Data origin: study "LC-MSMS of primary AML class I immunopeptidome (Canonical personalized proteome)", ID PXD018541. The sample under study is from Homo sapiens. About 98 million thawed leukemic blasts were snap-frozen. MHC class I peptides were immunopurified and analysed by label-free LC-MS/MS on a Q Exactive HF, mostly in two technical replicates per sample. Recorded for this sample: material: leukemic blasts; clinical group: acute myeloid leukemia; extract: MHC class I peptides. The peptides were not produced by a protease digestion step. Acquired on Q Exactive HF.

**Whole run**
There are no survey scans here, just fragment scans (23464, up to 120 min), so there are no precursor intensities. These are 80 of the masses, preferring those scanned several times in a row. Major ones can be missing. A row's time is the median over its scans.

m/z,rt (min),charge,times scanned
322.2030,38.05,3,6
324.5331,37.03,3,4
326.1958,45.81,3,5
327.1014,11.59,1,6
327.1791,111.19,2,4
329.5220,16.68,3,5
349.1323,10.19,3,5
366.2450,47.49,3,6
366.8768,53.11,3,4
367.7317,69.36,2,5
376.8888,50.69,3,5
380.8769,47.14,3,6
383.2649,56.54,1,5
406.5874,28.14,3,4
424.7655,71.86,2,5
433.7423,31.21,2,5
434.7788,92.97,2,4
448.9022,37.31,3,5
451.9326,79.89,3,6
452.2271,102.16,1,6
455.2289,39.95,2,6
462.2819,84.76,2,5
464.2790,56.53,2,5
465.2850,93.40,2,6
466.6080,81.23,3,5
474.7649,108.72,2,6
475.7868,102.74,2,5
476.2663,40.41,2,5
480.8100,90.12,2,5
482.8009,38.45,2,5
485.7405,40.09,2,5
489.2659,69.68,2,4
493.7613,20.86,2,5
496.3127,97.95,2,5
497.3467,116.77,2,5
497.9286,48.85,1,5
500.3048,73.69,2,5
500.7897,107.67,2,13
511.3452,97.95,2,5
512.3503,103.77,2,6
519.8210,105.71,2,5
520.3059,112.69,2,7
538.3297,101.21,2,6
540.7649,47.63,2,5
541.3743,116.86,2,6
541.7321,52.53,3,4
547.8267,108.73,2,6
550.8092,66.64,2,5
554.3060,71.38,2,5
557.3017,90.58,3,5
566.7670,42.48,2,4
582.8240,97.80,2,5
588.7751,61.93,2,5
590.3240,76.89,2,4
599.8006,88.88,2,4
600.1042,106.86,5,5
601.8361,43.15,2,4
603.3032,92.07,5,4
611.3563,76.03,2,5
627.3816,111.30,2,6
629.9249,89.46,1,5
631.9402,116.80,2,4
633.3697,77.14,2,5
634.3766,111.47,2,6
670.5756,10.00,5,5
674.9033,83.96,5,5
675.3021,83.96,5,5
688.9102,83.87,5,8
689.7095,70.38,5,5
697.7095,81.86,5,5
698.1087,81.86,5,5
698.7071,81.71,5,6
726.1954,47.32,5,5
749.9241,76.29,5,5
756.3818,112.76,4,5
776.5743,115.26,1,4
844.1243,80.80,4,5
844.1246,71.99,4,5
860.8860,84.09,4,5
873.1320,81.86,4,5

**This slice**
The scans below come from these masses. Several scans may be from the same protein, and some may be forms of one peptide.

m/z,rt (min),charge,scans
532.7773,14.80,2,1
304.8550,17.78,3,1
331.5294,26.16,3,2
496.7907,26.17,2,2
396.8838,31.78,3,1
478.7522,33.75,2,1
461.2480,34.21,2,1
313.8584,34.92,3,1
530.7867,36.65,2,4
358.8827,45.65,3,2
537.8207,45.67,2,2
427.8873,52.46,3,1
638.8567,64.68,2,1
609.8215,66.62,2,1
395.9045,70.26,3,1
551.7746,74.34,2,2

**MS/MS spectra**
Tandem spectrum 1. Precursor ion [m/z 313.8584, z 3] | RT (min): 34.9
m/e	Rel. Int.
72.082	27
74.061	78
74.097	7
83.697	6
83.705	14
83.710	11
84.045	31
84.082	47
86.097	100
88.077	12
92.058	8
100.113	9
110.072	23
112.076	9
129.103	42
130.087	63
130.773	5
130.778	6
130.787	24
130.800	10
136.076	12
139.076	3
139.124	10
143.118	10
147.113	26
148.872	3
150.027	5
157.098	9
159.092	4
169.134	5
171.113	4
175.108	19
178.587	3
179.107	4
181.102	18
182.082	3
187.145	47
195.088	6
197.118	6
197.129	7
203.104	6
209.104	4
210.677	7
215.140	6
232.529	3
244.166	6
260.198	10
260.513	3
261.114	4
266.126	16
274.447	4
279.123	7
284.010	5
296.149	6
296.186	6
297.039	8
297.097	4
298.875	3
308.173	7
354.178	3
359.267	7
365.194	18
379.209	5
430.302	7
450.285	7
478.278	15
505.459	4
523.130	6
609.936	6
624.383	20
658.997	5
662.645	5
What each peak is: 72.082 [imm V] | 74.061 [y(1)^2] | 84.082 [imm K-NH3] | 86.097 [imm L/I] | 110.072 [imm H] | 129.103 [y(1)-H2O] | 130.087 [y(1)-NH3] | 143.118 [internal LG-CO] | 147.113 [y(1)] | 171.113 [internal LG] | 175.108 [a(2)] | 187.145 [internal TL-CO] | 195.088 [internal GH] | 197.129 [internal TL-H2O] | 203.104 [b(2)] | 209.104 [internal HA] | 215.140 [internal TL] | 260.198 [y(2)] | 266.126 [internal GHA] | 308.173 [internal LGH] | 359.267 [y(3)] | 365.194 [internal GHAV] | 379.209 [internal LGHA] | 430.302 [y(4)] | 624.383 [y(6)]
Candidates, best first:
- TTLGHAVLK, near certain, 99%
From: Cullin-4A (CUL4A, Q13619)

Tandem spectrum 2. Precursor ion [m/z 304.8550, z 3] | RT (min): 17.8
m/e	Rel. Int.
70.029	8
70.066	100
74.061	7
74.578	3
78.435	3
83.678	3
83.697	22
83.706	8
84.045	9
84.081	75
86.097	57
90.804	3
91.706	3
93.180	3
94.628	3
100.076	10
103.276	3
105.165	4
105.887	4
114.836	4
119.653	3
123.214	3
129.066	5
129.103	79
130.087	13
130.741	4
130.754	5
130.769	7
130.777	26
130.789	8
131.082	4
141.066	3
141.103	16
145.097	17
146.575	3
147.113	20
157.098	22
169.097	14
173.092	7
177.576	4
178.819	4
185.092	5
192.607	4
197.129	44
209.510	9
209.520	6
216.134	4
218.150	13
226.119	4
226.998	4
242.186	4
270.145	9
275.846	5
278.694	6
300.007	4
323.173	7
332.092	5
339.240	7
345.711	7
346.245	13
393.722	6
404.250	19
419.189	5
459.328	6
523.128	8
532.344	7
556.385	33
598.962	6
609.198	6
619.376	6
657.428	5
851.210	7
What each peak is: 70.066 [imm P] | 74.061 [y(1)^2] | 84.081 [imm K-NH3] | 86.097 [imm L/I] | 129.103 [y(1)-H2O] | 130.087 [y(1)-NH3] | 147.113 [y(1)] | 157.098 [a(2)] | 185.092 [b(2)] | 218.150 [y(2)] | 270.145 [internal PAT] | 275.846 [y(8)^3] | 278.694 [y(5)^2] | 339.240 [internal PLK] | 346.245 [y(3)] | 459.328 [y(4)] | 556.385 [y(5)] | 657.428 [y(6)]
Candidates, best first:
- SPATPLKAK, near certain, 99%
From: Amyloid beta A4 precursor protein-binding family B member 1-interacting protein (APBB1IP, Q7Z5R6)

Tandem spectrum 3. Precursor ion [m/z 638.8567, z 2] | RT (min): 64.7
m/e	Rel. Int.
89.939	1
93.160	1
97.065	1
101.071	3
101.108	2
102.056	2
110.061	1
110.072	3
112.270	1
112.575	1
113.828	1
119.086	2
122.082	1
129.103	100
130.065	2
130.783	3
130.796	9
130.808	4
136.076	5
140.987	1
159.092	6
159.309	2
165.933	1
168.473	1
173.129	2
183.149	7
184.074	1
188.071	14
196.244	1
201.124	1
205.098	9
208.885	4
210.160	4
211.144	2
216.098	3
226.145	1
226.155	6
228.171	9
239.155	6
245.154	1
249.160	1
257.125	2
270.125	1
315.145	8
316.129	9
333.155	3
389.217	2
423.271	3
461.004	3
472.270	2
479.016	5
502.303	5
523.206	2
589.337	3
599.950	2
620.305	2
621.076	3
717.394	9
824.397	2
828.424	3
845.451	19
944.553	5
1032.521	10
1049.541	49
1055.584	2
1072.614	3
What each peak is: 101.071 [imm Q] | 101.108 [a(1)] | 136.076 [imm Y] | 159.092 [imm W] | 205.098 [y(1)] | 210.160 [b(2)-H2O] | 211.144 [b(2)-NH3] | 228.171 [b(2)] | 315.145 [y(2)-H2O] | 316.129 [y(2)-NH3] | 333.155 [y(2)] | 389.217 [internal PKY] | 502.303 [internal PKYL] | 589.337 [internal PKYLS] | 717.394 [internal PKYLSQ] | 824.397 [y(6)] | 944.553 [b(8)] | 1032.521 [y(8)-NH3] | 1049.541 [y(8)] | 1055.584 [b(9)-NH3] | 1072.614 [b(9)]
Candidates, best first:
- KVPKYLSQQW, very likely, 90%
From: General transcription factor IIF subunit 2 (GTF2F2, P13984)

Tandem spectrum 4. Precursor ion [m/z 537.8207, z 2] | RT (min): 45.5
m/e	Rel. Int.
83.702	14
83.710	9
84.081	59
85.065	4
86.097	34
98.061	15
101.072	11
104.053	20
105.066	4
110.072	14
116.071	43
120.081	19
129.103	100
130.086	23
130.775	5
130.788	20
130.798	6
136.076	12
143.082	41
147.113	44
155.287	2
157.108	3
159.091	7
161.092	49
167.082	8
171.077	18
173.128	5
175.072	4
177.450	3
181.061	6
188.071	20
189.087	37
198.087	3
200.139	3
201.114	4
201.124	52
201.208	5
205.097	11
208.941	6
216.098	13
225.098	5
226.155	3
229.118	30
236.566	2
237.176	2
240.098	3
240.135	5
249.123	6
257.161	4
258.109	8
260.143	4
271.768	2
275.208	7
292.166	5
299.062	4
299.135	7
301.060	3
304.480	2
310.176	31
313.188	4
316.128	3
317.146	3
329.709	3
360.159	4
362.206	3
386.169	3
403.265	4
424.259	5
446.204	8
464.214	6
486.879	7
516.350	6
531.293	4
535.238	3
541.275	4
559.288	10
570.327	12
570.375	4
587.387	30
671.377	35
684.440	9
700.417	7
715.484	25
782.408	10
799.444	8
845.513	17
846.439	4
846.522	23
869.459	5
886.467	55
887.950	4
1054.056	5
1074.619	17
What each peak is: 84.081 [imm K-NH3] | 86.097 [imm L/I] | 101.072 [imm Q] | 104.053 [imm M] | 129.103 [y(1)-H2O] | 130.086 [y(1)-NH3] | 147.113 [y(1)] | 201.124 [a(2)] | 229.118 [b(2)] | 275.208 [y(2)] | 313.188 [internal ALQ] | 360.159 [b(3)] | 403.265 [y(3)] | 516.350 [y(4)] | 531.293 [a(5)] | 541.275 [b(5)-H2O] | 559.288 [b(5)] | 587.387 [y(5)] | 715.484 [y(6)] | 846.522 [y(7)]
Candidates, best first:
- DLMKALQKK, near certain, 99%
From: Amyloid beta A4 precursor protein-binding family B member 1-interacting protein (APBB1IP, Q7Z5R6)

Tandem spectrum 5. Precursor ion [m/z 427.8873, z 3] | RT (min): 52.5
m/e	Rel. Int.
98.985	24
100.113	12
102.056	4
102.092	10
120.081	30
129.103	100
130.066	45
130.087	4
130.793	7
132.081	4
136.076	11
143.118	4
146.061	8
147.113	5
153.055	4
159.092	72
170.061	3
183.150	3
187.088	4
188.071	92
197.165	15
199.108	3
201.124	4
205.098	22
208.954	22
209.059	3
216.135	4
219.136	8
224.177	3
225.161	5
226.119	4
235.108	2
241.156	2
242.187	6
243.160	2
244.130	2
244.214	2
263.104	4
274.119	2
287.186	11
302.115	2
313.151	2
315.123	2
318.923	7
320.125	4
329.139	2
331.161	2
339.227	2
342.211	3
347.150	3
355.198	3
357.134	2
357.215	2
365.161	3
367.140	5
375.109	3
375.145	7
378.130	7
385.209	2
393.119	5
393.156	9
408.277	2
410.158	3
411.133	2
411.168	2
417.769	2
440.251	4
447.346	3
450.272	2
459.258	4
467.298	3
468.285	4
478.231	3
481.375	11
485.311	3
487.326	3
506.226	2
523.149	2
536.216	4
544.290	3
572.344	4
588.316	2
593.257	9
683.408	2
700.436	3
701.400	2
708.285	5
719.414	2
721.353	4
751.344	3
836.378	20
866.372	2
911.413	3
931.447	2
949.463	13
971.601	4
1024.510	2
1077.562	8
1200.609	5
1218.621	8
What each peak is: 120.081 [imm F] | 159.092 [imm W] | 187.088 [y(1)-H2O] | 205.098 [y(1)] | 224.177 [b(2)-H2O] | 225.161 [b(2)-NH3] | 242.187 [b(2)] | 243.160 [b(4)^2] | 302.115 [y(2)-H2O] | 313.151 [internal KDS-H2O] | 320.125 [y(2)] | 331.161 [internal KDS] | 342.211 [b(6)-NH3^2] | 347.150 [y(5)-NH3^2] | 357.215 [internal IKD] | 378.130 [internal FDD] | 459.258 [internal KDSK] | 467.298 [b(4)-H2O] | 468.285 [b(4)-NH3] | 478.231 [internal DSKF] | 485.311 [b(4)] | 506.226 [internal KFDD] | 572.344 [b(5)] | 683.408 [b(6)-NH3] | 700.436 [b(6)] | 1077.562 [b(9)]
Candidates, best first:
- KIKDSKFDDW, near certain, 99%
From: Cytochrome c oxidase assembly protein COX16 homolog, mitochondrial (COX16, Q9P0S2)

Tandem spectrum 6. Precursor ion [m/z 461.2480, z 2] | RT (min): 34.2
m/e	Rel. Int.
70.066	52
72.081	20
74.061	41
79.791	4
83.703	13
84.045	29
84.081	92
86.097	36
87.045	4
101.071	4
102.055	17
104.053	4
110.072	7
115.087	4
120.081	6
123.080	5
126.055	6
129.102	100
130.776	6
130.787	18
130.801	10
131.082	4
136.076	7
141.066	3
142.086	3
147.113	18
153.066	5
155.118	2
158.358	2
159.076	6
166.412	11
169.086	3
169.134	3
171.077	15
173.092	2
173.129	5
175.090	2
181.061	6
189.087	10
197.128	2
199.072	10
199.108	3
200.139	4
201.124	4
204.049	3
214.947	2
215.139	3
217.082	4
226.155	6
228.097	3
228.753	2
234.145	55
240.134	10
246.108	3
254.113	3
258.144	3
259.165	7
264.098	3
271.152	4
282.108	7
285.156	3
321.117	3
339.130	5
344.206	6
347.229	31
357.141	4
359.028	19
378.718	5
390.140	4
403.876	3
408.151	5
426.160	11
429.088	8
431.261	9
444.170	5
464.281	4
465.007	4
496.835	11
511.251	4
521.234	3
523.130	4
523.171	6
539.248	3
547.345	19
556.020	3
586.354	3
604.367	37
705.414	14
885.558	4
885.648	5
What each peak is: 74.061 [imm T] | 84.045 [imm E-H2O] | 84.081 [imm K-NH3] | 86.097 [imm L/I] | 102.055 [a(1)] | 129.102 [y(1)-H2O] | 147.113 [y(1)] | 189.087 [a(2)] | 199.072 [b(2)-H2O] | 217.082 [b(2)] | 228.097 [internal STG-H2O] | 234.145 [y(2)] | 240.134 [internal GSI-H2O] | 246.108 [internal STG] | 258.144 [internal GSI] | 344.206 [y(7)-H2O^2] | 347.229 [y(3)] | 357.141 [b(4)-H2O] | 444.170 [b(5)-H2O] | 547.345 [y(5)] | 586.354 [y(6)-H2O] | 604.367 [y(6)] | 705.414 [y(7)]
Candidates, best first:
- ESTGSILSK, near certain, 99%
From: Ciliogenesis and planar polarity effector 1 (CPLANE1, Q9H799)

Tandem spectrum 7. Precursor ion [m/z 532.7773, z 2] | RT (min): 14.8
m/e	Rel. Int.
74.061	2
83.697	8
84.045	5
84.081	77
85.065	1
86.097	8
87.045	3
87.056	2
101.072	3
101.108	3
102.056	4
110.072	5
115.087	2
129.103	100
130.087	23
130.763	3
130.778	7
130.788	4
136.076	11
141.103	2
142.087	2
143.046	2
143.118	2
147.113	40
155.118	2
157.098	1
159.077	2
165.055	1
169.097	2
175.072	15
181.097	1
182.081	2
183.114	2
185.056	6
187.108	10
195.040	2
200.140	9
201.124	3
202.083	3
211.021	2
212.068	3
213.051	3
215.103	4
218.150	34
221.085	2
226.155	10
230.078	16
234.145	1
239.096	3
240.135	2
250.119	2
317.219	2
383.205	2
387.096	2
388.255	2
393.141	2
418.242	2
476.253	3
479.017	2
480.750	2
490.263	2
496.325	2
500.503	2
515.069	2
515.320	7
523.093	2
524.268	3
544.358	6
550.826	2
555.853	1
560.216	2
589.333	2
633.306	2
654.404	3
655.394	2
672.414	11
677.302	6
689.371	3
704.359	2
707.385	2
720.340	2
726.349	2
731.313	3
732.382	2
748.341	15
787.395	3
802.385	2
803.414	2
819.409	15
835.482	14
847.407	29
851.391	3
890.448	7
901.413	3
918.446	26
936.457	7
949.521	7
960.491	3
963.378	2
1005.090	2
What each peak is: 84.045 [imm Q-NH3] | 84.081 [imm K-NH3] | 87.056 [imm N] | 101.072 [imm Q] | 101.108 [imm K] | 129.103 [y(1)-H2O] | 130.087 [y(1)-NH3] | 136.076 [imm Y] | 147.113 [y(1)] | 200.140 [y(2)-H2O] | 201.124 [y(2)-NH3] | 202.083 [a(2)] | 212.068 [b(2)-H2O] | 213.051 [b(2)-NH3] | 218.150 [y(2)] | 230.078 [b(2)] | 317.219 [y(3)] | 388.255 [y(4)] | 393.141 [b(3)] | 418.242 [y(7)^2] | 524.268 [parent-NH3^2] | 544.358 [y(5)] | 655.394 [y(6)-NH3] | 672.414 [y(6)] | 677.302 [b(5)] | 720.340 [a(6)] | 731.313 [b(6)-NH3] | 748.341 [b(6)] | 819.409 [a(7)] | 835.482 [y(7)] | 847.407 [b(7)] | 890.448 [a(8)] | 901.413 [b(8)-NH3] | 918.446 [b(8)] | 949.521 [y(8)]
Candidates, best first:
- DNYQRAVAK, near certain, 99%
From: Amyloid beta A4 precursor protein-binding family B member 1-interacting protein (APBB1IP, Q7Z5R6)

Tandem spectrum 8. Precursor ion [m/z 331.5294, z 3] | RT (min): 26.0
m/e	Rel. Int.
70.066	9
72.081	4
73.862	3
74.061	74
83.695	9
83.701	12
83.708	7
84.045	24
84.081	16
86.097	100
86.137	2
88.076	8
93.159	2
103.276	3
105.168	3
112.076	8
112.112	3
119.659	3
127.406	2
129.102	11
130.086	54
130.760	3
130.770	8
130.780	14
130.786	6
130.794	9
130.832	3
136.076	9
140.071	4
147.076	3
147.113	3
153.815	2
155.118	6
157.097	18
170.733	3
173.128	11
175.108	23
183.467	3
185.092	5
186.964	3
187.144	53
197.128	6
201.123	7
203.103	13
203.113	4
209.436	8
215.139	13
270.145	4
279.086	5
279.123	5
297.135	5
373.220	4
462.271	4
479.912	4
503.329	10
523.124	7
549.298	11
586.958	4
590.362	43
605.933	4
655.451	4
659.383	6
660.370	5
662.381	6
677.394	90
What each peak is: 74.061 [y(1)^2] | 84.081 [imm K-NH3] | 86.097 [imm L/I] | 129.102 [y(1)-H2O] | 130.086 [y(1)-NH3] | 147.113 [y(1)] | 173.128 [internal LS-CO] | 175.108 [a(2)] | 185.092 [b(2)-H2O] | 187.144 [internal TL-CO] | 197.128 [internal TL-H2O] | 201.123 [internal LS] | 203.103 [b(2)] | 215.139 [internal TL] | 373.220 [y(3)-NH3] | 503.329 [y(4)] | 590.362 [y(5)] | 659.383 [y(6)-H2O] | 660.370 [y(6)-NH3] | 677.394 [y(6)]
Candidates, best first:
- TTLSSIRSK, near certain, 99%
From: Protein mono-ADP-ribosyltransferase PARP14 (PARP14, Q460N5)

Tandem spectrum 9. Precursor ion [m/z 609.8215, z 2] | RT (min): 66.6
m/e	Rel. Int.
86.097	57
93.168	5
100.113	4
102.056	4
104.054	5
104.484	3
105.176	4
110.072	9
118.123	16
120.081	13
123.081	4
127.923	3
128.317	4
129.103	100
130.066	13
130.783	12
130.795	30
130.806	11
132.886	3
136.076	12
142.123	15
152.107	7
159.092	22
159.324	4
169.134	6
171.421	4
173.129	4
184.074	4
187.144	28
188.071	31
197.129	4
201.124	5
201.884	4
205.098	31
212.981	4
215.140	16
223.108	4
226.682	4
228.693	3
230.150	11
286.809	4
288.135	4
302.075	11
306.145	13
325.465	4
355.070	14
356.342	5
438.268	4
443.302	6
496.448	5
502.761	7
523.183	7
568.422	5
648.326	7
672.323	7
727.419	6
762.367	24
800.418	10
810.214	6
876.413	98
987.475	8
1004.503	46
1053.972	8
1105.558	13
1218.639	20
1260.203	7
What each peak is: 86.097 [imm L/I] | 159.092 [imm W] | 187.144 [a(2)] | 197.129 [b(2)-H2O] | 205.098 [y(1)] | 215.140 [b(2)] | 230.150 [internal TK] | 288.135 [y(2)-H2O] | 306.145 [y(2)] | 502.761 [y(7)^2] | 648.326 [y(4)] | 727.419 [b(6)] | 762.367 [y(5)] | 876.413 [y(6)] | 987.475 [y(7)-NH3] | 1004.503 [y(7)] | 1105.558 [y(8)] | 1218.639 [parent]
Candidates, best first:
- LTKNNRWTW, near certain, 99%
From: Aryl hydrocarbon receptor (AHR, P35869)

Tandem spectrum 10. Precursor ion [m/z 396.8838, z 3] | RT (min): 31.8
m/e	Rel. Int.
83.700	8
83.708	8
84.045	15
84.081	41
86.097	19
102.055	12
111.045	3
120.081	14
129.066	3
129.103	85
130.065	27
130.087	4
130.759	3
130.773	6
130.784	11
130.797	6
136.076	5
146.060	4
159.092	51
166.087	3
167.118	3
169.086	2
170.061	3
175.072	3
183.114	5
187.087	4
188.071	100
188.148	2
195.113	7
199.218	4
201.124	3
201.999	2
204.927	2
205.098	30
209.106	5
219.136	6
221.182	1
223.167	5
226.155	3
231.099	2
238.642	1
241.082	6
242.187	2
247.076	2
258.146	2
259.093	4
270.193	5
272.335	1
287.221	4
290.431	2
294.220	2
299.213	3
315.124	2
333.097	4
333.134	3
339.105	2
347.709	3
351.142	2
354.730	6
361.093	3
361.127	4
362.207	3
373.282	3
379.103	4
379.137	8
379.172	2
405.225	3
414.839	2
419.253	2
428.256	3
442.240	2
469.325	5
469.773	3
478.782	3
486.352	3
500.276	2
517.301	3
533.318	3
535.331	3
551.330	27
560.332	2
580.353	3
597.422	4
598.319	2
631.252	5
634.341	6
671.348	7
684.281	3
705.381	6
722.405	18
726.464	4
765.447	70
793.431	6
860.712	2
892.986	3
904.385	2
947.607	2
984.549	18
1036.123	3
What each peak is: 84.045 [imm E-H2O] | 84.081 [imm K-NH3] | 86.097 [imm L/I] | 102.055 [imm E] | 159.092 [imm W] | 187.087 [y(1)-H2O] | 205.098 [y(1)] | 270.193 [b(2)] | 299.213 [b(5)^2] | 354.730 [b(6)-H2O^2] | 419.253 [b(7)-H2O^2] | 428.256 [b(7)^2] | 469.325 [b(4)] | 597.422 [b(5)] | 726.464 [b(6)] | 984.549 [b(8)]
Candidates, best first:
- RLKAKEEEW, near certain, 99%
From: Paired amphipathic helix protein Sin3b (SIN3B, O75182)

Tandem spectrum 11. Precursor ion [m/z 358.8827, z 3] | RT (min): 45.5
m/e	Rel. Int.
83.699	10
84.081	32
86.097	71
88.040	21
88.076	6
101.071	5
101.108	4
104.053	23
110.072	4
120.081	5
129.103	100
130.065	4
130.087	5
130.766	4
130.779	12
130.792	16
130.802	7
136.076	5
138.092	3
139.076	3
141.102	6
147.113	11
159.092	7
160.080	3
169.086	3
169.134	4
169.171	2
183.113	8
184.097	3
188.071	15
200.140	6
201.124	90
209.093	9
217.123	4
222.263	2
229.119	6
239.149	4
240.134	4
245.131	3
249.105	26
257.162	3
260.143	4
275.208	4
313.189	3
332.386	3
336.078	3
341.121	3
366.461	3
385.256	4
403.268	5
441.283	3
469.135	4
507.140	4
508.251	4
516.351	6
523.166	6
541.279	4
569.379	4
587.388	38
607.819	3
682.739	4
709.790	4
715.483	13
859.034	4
Same neutral mass as scan 4, at another charge and at about the same time. Shared peaks include that scan's b(2), y(1), y(2), y(3), y(4), y(5) and y(6).
What each peak is: 84.081 [imm K-NH3] | 86.097 [imm L/I] | 88.040 [a(1)] | 101.071 [imm Q] | 101.108 [imm K] | 104.053 [imm M] | 129.103 [y(1)-H2O] | 130.087 [y(1)-NH3] | 147.113 [y(1)] | 200.140 [internal KA] | 201.124 [a(2)] | 229.119 [b(2)] | 245.131 [internal LM] | 257.162 [internal QK] | 260.143 [internal MK] | 275.208 [y(2)] | 313.189 [internal ALQ] | 385.256 [y(3)-H2O] | 403.268 [y(3)] | 441.283 [internal KALQ] | 516.351 [y(4)] | 541.279 [b(5)-H2O] | 587.388 [y(5)] | 715.483 [y(6)]
Candidates, best first:
- DLMKALQKK, near certain, 99%
From: Amyloid beta A4 precursor protein-binding family B member 1-interacting protein (APBB1IP, Q7Z5R6)

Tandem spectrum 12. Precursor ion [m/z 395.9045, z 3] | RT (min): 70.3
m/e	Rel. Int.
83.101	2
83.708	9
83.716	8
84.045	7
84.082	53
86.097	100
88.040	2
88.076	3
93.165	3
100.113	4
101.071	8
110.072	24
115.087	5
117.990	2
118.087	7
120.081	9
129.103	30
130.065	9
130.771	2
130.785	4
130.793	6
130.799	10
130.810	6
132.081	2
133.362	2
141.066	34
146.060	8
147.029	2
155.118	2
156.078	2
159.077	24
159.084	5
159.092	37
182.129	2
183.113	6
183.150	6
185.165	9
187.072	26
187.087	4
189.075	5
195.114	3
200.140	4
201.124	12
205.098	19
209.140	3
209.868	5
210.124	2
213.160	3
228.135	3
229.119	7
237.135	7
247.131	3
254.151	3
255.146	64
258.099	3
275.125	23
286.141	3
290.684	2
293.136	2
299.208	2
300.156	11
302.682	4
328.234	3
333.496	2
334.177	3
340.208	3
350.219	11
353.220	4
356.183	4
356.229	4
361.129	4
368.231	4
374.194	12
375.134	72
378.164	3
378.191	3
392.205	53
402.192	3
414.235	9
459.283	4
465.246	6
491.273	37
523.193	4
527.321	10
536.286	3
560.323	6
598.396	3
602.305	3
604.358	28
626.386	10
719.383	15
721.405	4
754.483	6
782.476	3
What each peak is: 84.045 [imm Q-NH3] | 84.082 [imm K-NH3] | 86.097 [imm L/I] | 88.040 [imm D] | 101.071 [imm Q] | 159.092 [imm W] | 182.129 [b(2)-H2O] | 183.113 [b(2)-NH3] | 187.087 [y(1)-H2O] | 200.140 [b(2)] | 205.098 [y(1)] | 286.141 [internal AVD] | 299.208 [b(3)] | 356.229 [internal VKQ] | 414.235 [b(4)] | 527.321 [b(5)] | 560.323 [y(4)] | 598.396 [a(6)] | 626.386 [b(6)] | 754.483 [b(7)]
Candidates, best first:
- KAVDIVKQVW, near certain, 99%
From: Protein mono-ADP-ribosyltransferase PARP14 (PARP14, Q460N5)

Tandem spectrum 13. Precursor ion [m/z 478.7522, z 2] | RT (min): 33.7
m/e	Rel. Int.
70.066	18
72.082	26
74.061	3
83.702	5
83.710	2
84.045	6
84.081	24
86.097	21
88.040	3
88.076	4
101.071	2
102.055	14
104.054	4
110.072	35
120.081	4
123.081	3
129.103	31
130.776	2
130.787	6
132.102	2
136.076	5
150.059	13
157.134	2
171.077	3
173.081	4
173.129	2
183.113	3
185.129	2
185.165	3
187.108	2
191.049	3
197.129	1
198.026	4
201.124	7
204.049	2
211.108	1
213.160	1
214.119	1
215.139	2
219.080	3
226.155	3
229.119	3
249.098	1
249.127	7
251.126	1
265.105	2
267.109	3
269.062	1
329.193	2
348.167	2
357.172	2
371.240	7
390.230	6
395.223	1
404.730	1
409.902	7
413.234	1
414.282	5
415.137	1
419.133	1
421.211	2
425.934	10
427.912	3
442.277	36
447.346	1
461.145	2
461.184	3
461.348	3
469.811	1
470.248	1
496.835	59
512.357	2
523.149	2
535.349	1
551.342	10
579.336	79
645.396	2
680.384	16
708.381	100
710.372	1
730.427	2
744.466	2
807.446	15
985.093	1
What each peak is: 72.082 [imm V] | 74.061 [imm T] | 84.045 [imm E-H2O] | 86.097 [imm L/I] | 102.055 [imm E] | 104.054 [imm M] | 110.072 [imm H] | 150.059 [y(1)] | 157.134 [internal AI-CO] | 185.129 [internal AI] | 201.124 [internal EV-CO] | 211.108 [internal EV-H2O] | 229.119 [internal EV] | 249.098 [internal HE-H2O] | 249.127 [y(2)] | 267.109 [internal HE] | 329.193 [b(3)] | 395.223 [b(7)-H2O^2] | 414.282 [a(4)] | 442.277 [b(4)] | 551.342 [a(5)] | 579.336 [b(5)] | 680.384 [a(6)] | 708.381 [b(6)] | 807.446 [b(7)]
Candidates, best first:
- RTAIHEVM, very likely, 95%
From: DNA replication licensing factor MCM7 (MCM7, P33993) (or a close relative)

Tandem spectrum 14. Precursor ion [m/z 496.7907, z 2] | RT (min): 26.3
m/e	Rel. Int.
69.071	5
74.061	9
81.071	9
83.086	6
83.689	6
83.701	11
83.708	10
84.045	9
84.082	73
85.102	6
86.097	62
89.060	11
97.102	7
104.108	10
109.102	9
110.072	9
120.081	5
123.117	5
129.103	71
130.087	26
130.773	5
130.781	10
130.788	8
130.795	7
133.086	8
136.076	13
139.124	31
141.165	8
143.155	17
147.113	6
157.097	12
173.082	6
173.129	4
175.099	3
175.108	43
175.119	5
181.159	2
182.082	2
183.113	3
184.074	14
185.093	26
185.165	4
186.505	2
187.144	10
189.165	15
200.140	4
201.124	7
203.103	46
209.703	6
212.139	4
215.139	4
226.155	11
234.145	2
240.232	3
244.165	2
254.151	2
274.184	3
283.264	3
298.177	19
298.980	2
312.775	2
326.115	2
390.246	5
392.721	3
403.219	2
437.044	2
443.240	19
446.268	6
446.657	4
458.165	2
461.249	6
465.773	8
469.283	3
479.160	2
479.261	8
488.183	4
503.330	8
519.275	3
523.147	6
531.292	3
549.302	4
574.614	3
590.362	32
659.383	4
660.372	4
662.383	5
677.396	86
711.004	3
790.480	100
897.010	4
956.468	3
The same neutral mass as scan 8, at another charge and at about the same time. The peaks in common include scan 8's b(2), y(1), y(4), y(5) and y(6).
What each peak is: 74.061 [a(1)] | 84.082 [imm K-NH3] | 86.097 [imm L/I] | 129.103 [y(1)-H2O] | 130.087 [y(1)-NH3] | 147.113 [y(1)] | 173.129 [internal LS-CO] | 175.108 [a(2)] | 183.113 [internal LS-H2O] | 185.093 [b(2)-H2O] | 187.144 [internal TL-CO] | 201.124 [internal LS] | 203.103 [b(2)] | 215.139 [internal TL] | 234.145 [y(2)] | 298.177 [b(3)-H2O] | 390.246 [y(3)] | 403.219 [b(4)] | 446.268 [y(8)^2] | 503.330 [y(4)] | 590.362 [y(5)] | 659.383 [y(6)-H2O] | 660.372 [y(6)-NH3] | 677.396 [y(6)] | 790.480 [y(7)]
Candidates, best first:
- TTLSSIRSK, near certain, 99%
From: Protein mono-ADP-ribosyltransferase PARP14 (PARP14, Q460N5)

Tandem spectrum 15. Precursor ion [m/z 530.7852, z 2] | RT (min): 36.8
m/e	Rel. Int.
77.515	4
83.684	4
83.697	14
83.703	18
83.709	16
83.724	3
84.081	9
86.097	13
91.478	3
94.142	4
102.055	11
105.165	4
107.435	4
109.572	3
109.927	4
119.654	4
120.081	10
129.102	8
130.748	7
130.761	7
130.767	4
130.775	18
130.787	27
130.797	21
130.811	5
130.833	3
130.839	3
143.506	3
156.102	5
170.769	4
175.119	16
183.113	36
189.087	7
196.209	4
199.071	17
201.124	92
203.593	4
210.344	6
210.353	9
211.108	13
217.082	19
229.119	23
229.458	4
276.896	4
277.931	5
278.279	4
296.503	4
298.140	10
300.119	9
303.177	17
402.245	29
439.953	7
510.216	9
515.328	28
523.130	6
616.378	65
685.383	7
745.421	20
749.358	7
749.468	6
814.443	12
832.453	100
What each peak is: 86.097 [imm L/I] | 102.055 [a(1)] | 175.119 [y(1)] | 189.087 [internal SE-CO] | 199.071 [internal SE-H2O] | 201.124 [a(2)] | 211.108 [b(2)-H2O] | 217.082 [internal SE] | 229.119 [b(2)] | 298.140 [b(3)-H2O] | 303.177 [y(2)] | 402.245 [y(3)] | 515.328 [y(4)] | 616.378 [y(5)] | 745.421 [y(6)] | 814.443 [y(7)-H2O] | 832.453 [y(7)]
Candidates, best first:
- EVSETLVQR, near certain, 99%
From: SH2 domain-containing protein 3C (SH2D3C, Q8N5H7)

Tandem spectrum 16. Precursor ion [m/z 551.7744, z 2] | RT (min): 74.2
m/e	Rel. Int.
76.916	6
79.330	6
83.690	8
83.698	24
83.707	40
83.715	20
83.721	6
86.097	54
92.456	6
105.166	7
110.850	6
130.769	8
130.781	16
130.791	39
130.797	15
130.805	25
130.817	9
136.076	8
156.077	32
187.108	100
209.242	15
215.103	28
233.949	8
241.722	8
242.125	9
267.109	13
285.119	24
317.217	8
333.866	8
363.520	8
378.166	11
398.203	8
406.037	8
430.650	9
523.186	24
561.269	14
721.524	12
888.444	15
What each peak is: 86.097 [imm L/I] | 136.076 [imm Y] | 156.077 [y(1)] | 187.108 [a(2)] | 215.103 [b(2)] | 267.109 [y(2)-H2O] | 285.119 [y(2)] | 378.166 [internal DVY] | 398.203 [y(3)] | 561.269 [y(4)] | 888.444 [y(7)]
Candidates, best first:
- DVLDVYIEH, near certain, 99%
From: DNA replication licensing factor MCM7 (MCM7, P33993)

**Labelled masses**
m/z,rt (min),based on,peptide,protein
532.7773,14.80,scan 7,DNYQRAVAK,APBB1IP
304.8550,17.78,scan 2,SPATPLKAK,APBB1IP
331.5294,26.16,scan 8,TTLSSIRSK,PARP14
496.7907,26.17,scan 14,TTLSSIRSK,PARP14
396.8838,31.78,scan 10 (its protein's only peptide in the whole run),RLKAKEEEW,SIN3B (rests on one peptide)
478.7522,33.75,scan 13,RTAIHEVM,MCM7 (or a close relative)
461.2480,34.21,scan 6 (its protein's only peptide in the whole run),ESTGSILSK,CPLANE1 (rests on one peptide)
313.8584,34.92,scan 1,TTLGHAVLK,CUL4A
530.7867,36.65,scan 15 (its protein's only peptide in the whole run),EVSETLVQR,SH2D3C (rests on one peptide)
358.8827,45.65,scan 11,DLMKALQKK,APBB1IP
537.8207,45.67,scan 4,DLMKALQKK,APBB1IP
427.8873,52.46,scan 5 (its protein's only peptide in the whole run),KIKDSKFDDW,COX16 (rests on one peptide)
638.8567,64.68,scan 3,KVPKYLSQQW,GTF2F2
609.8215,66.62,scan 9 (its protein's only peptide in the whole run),LTKNNRWTW,AHR (rests on one peptide)
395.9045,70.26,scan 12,KAVDIVKQVW,PARP14
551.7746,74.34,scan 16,DVLDVYIEH,MCM7

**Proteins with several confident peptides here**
- Scans 2, 4, 7 and 11: 3 peptides of Amyloid beta A4 precursor protein-binding family B member 1-interacting protein (APBB1IP, Q7Z5R6). These scans cover residues 425-433, 531-539 and 653-661 of its 666 residues.
- Scans 8, 12 and 14: 2 peptides of Protein mono-ADP-ribosyltransferase PARP14 (PARP14, Q460N5). These scans cover residues 389-397 and 726-735 of its 1801 residues.
- Scans 13 and 16: 2 peptides of DNA replication licensing factor MCM7 (MCM7, P33993). These scans cover residues 97-105 and 455-462 of its 719 residues. 1 of the peptides could also come from a close relative.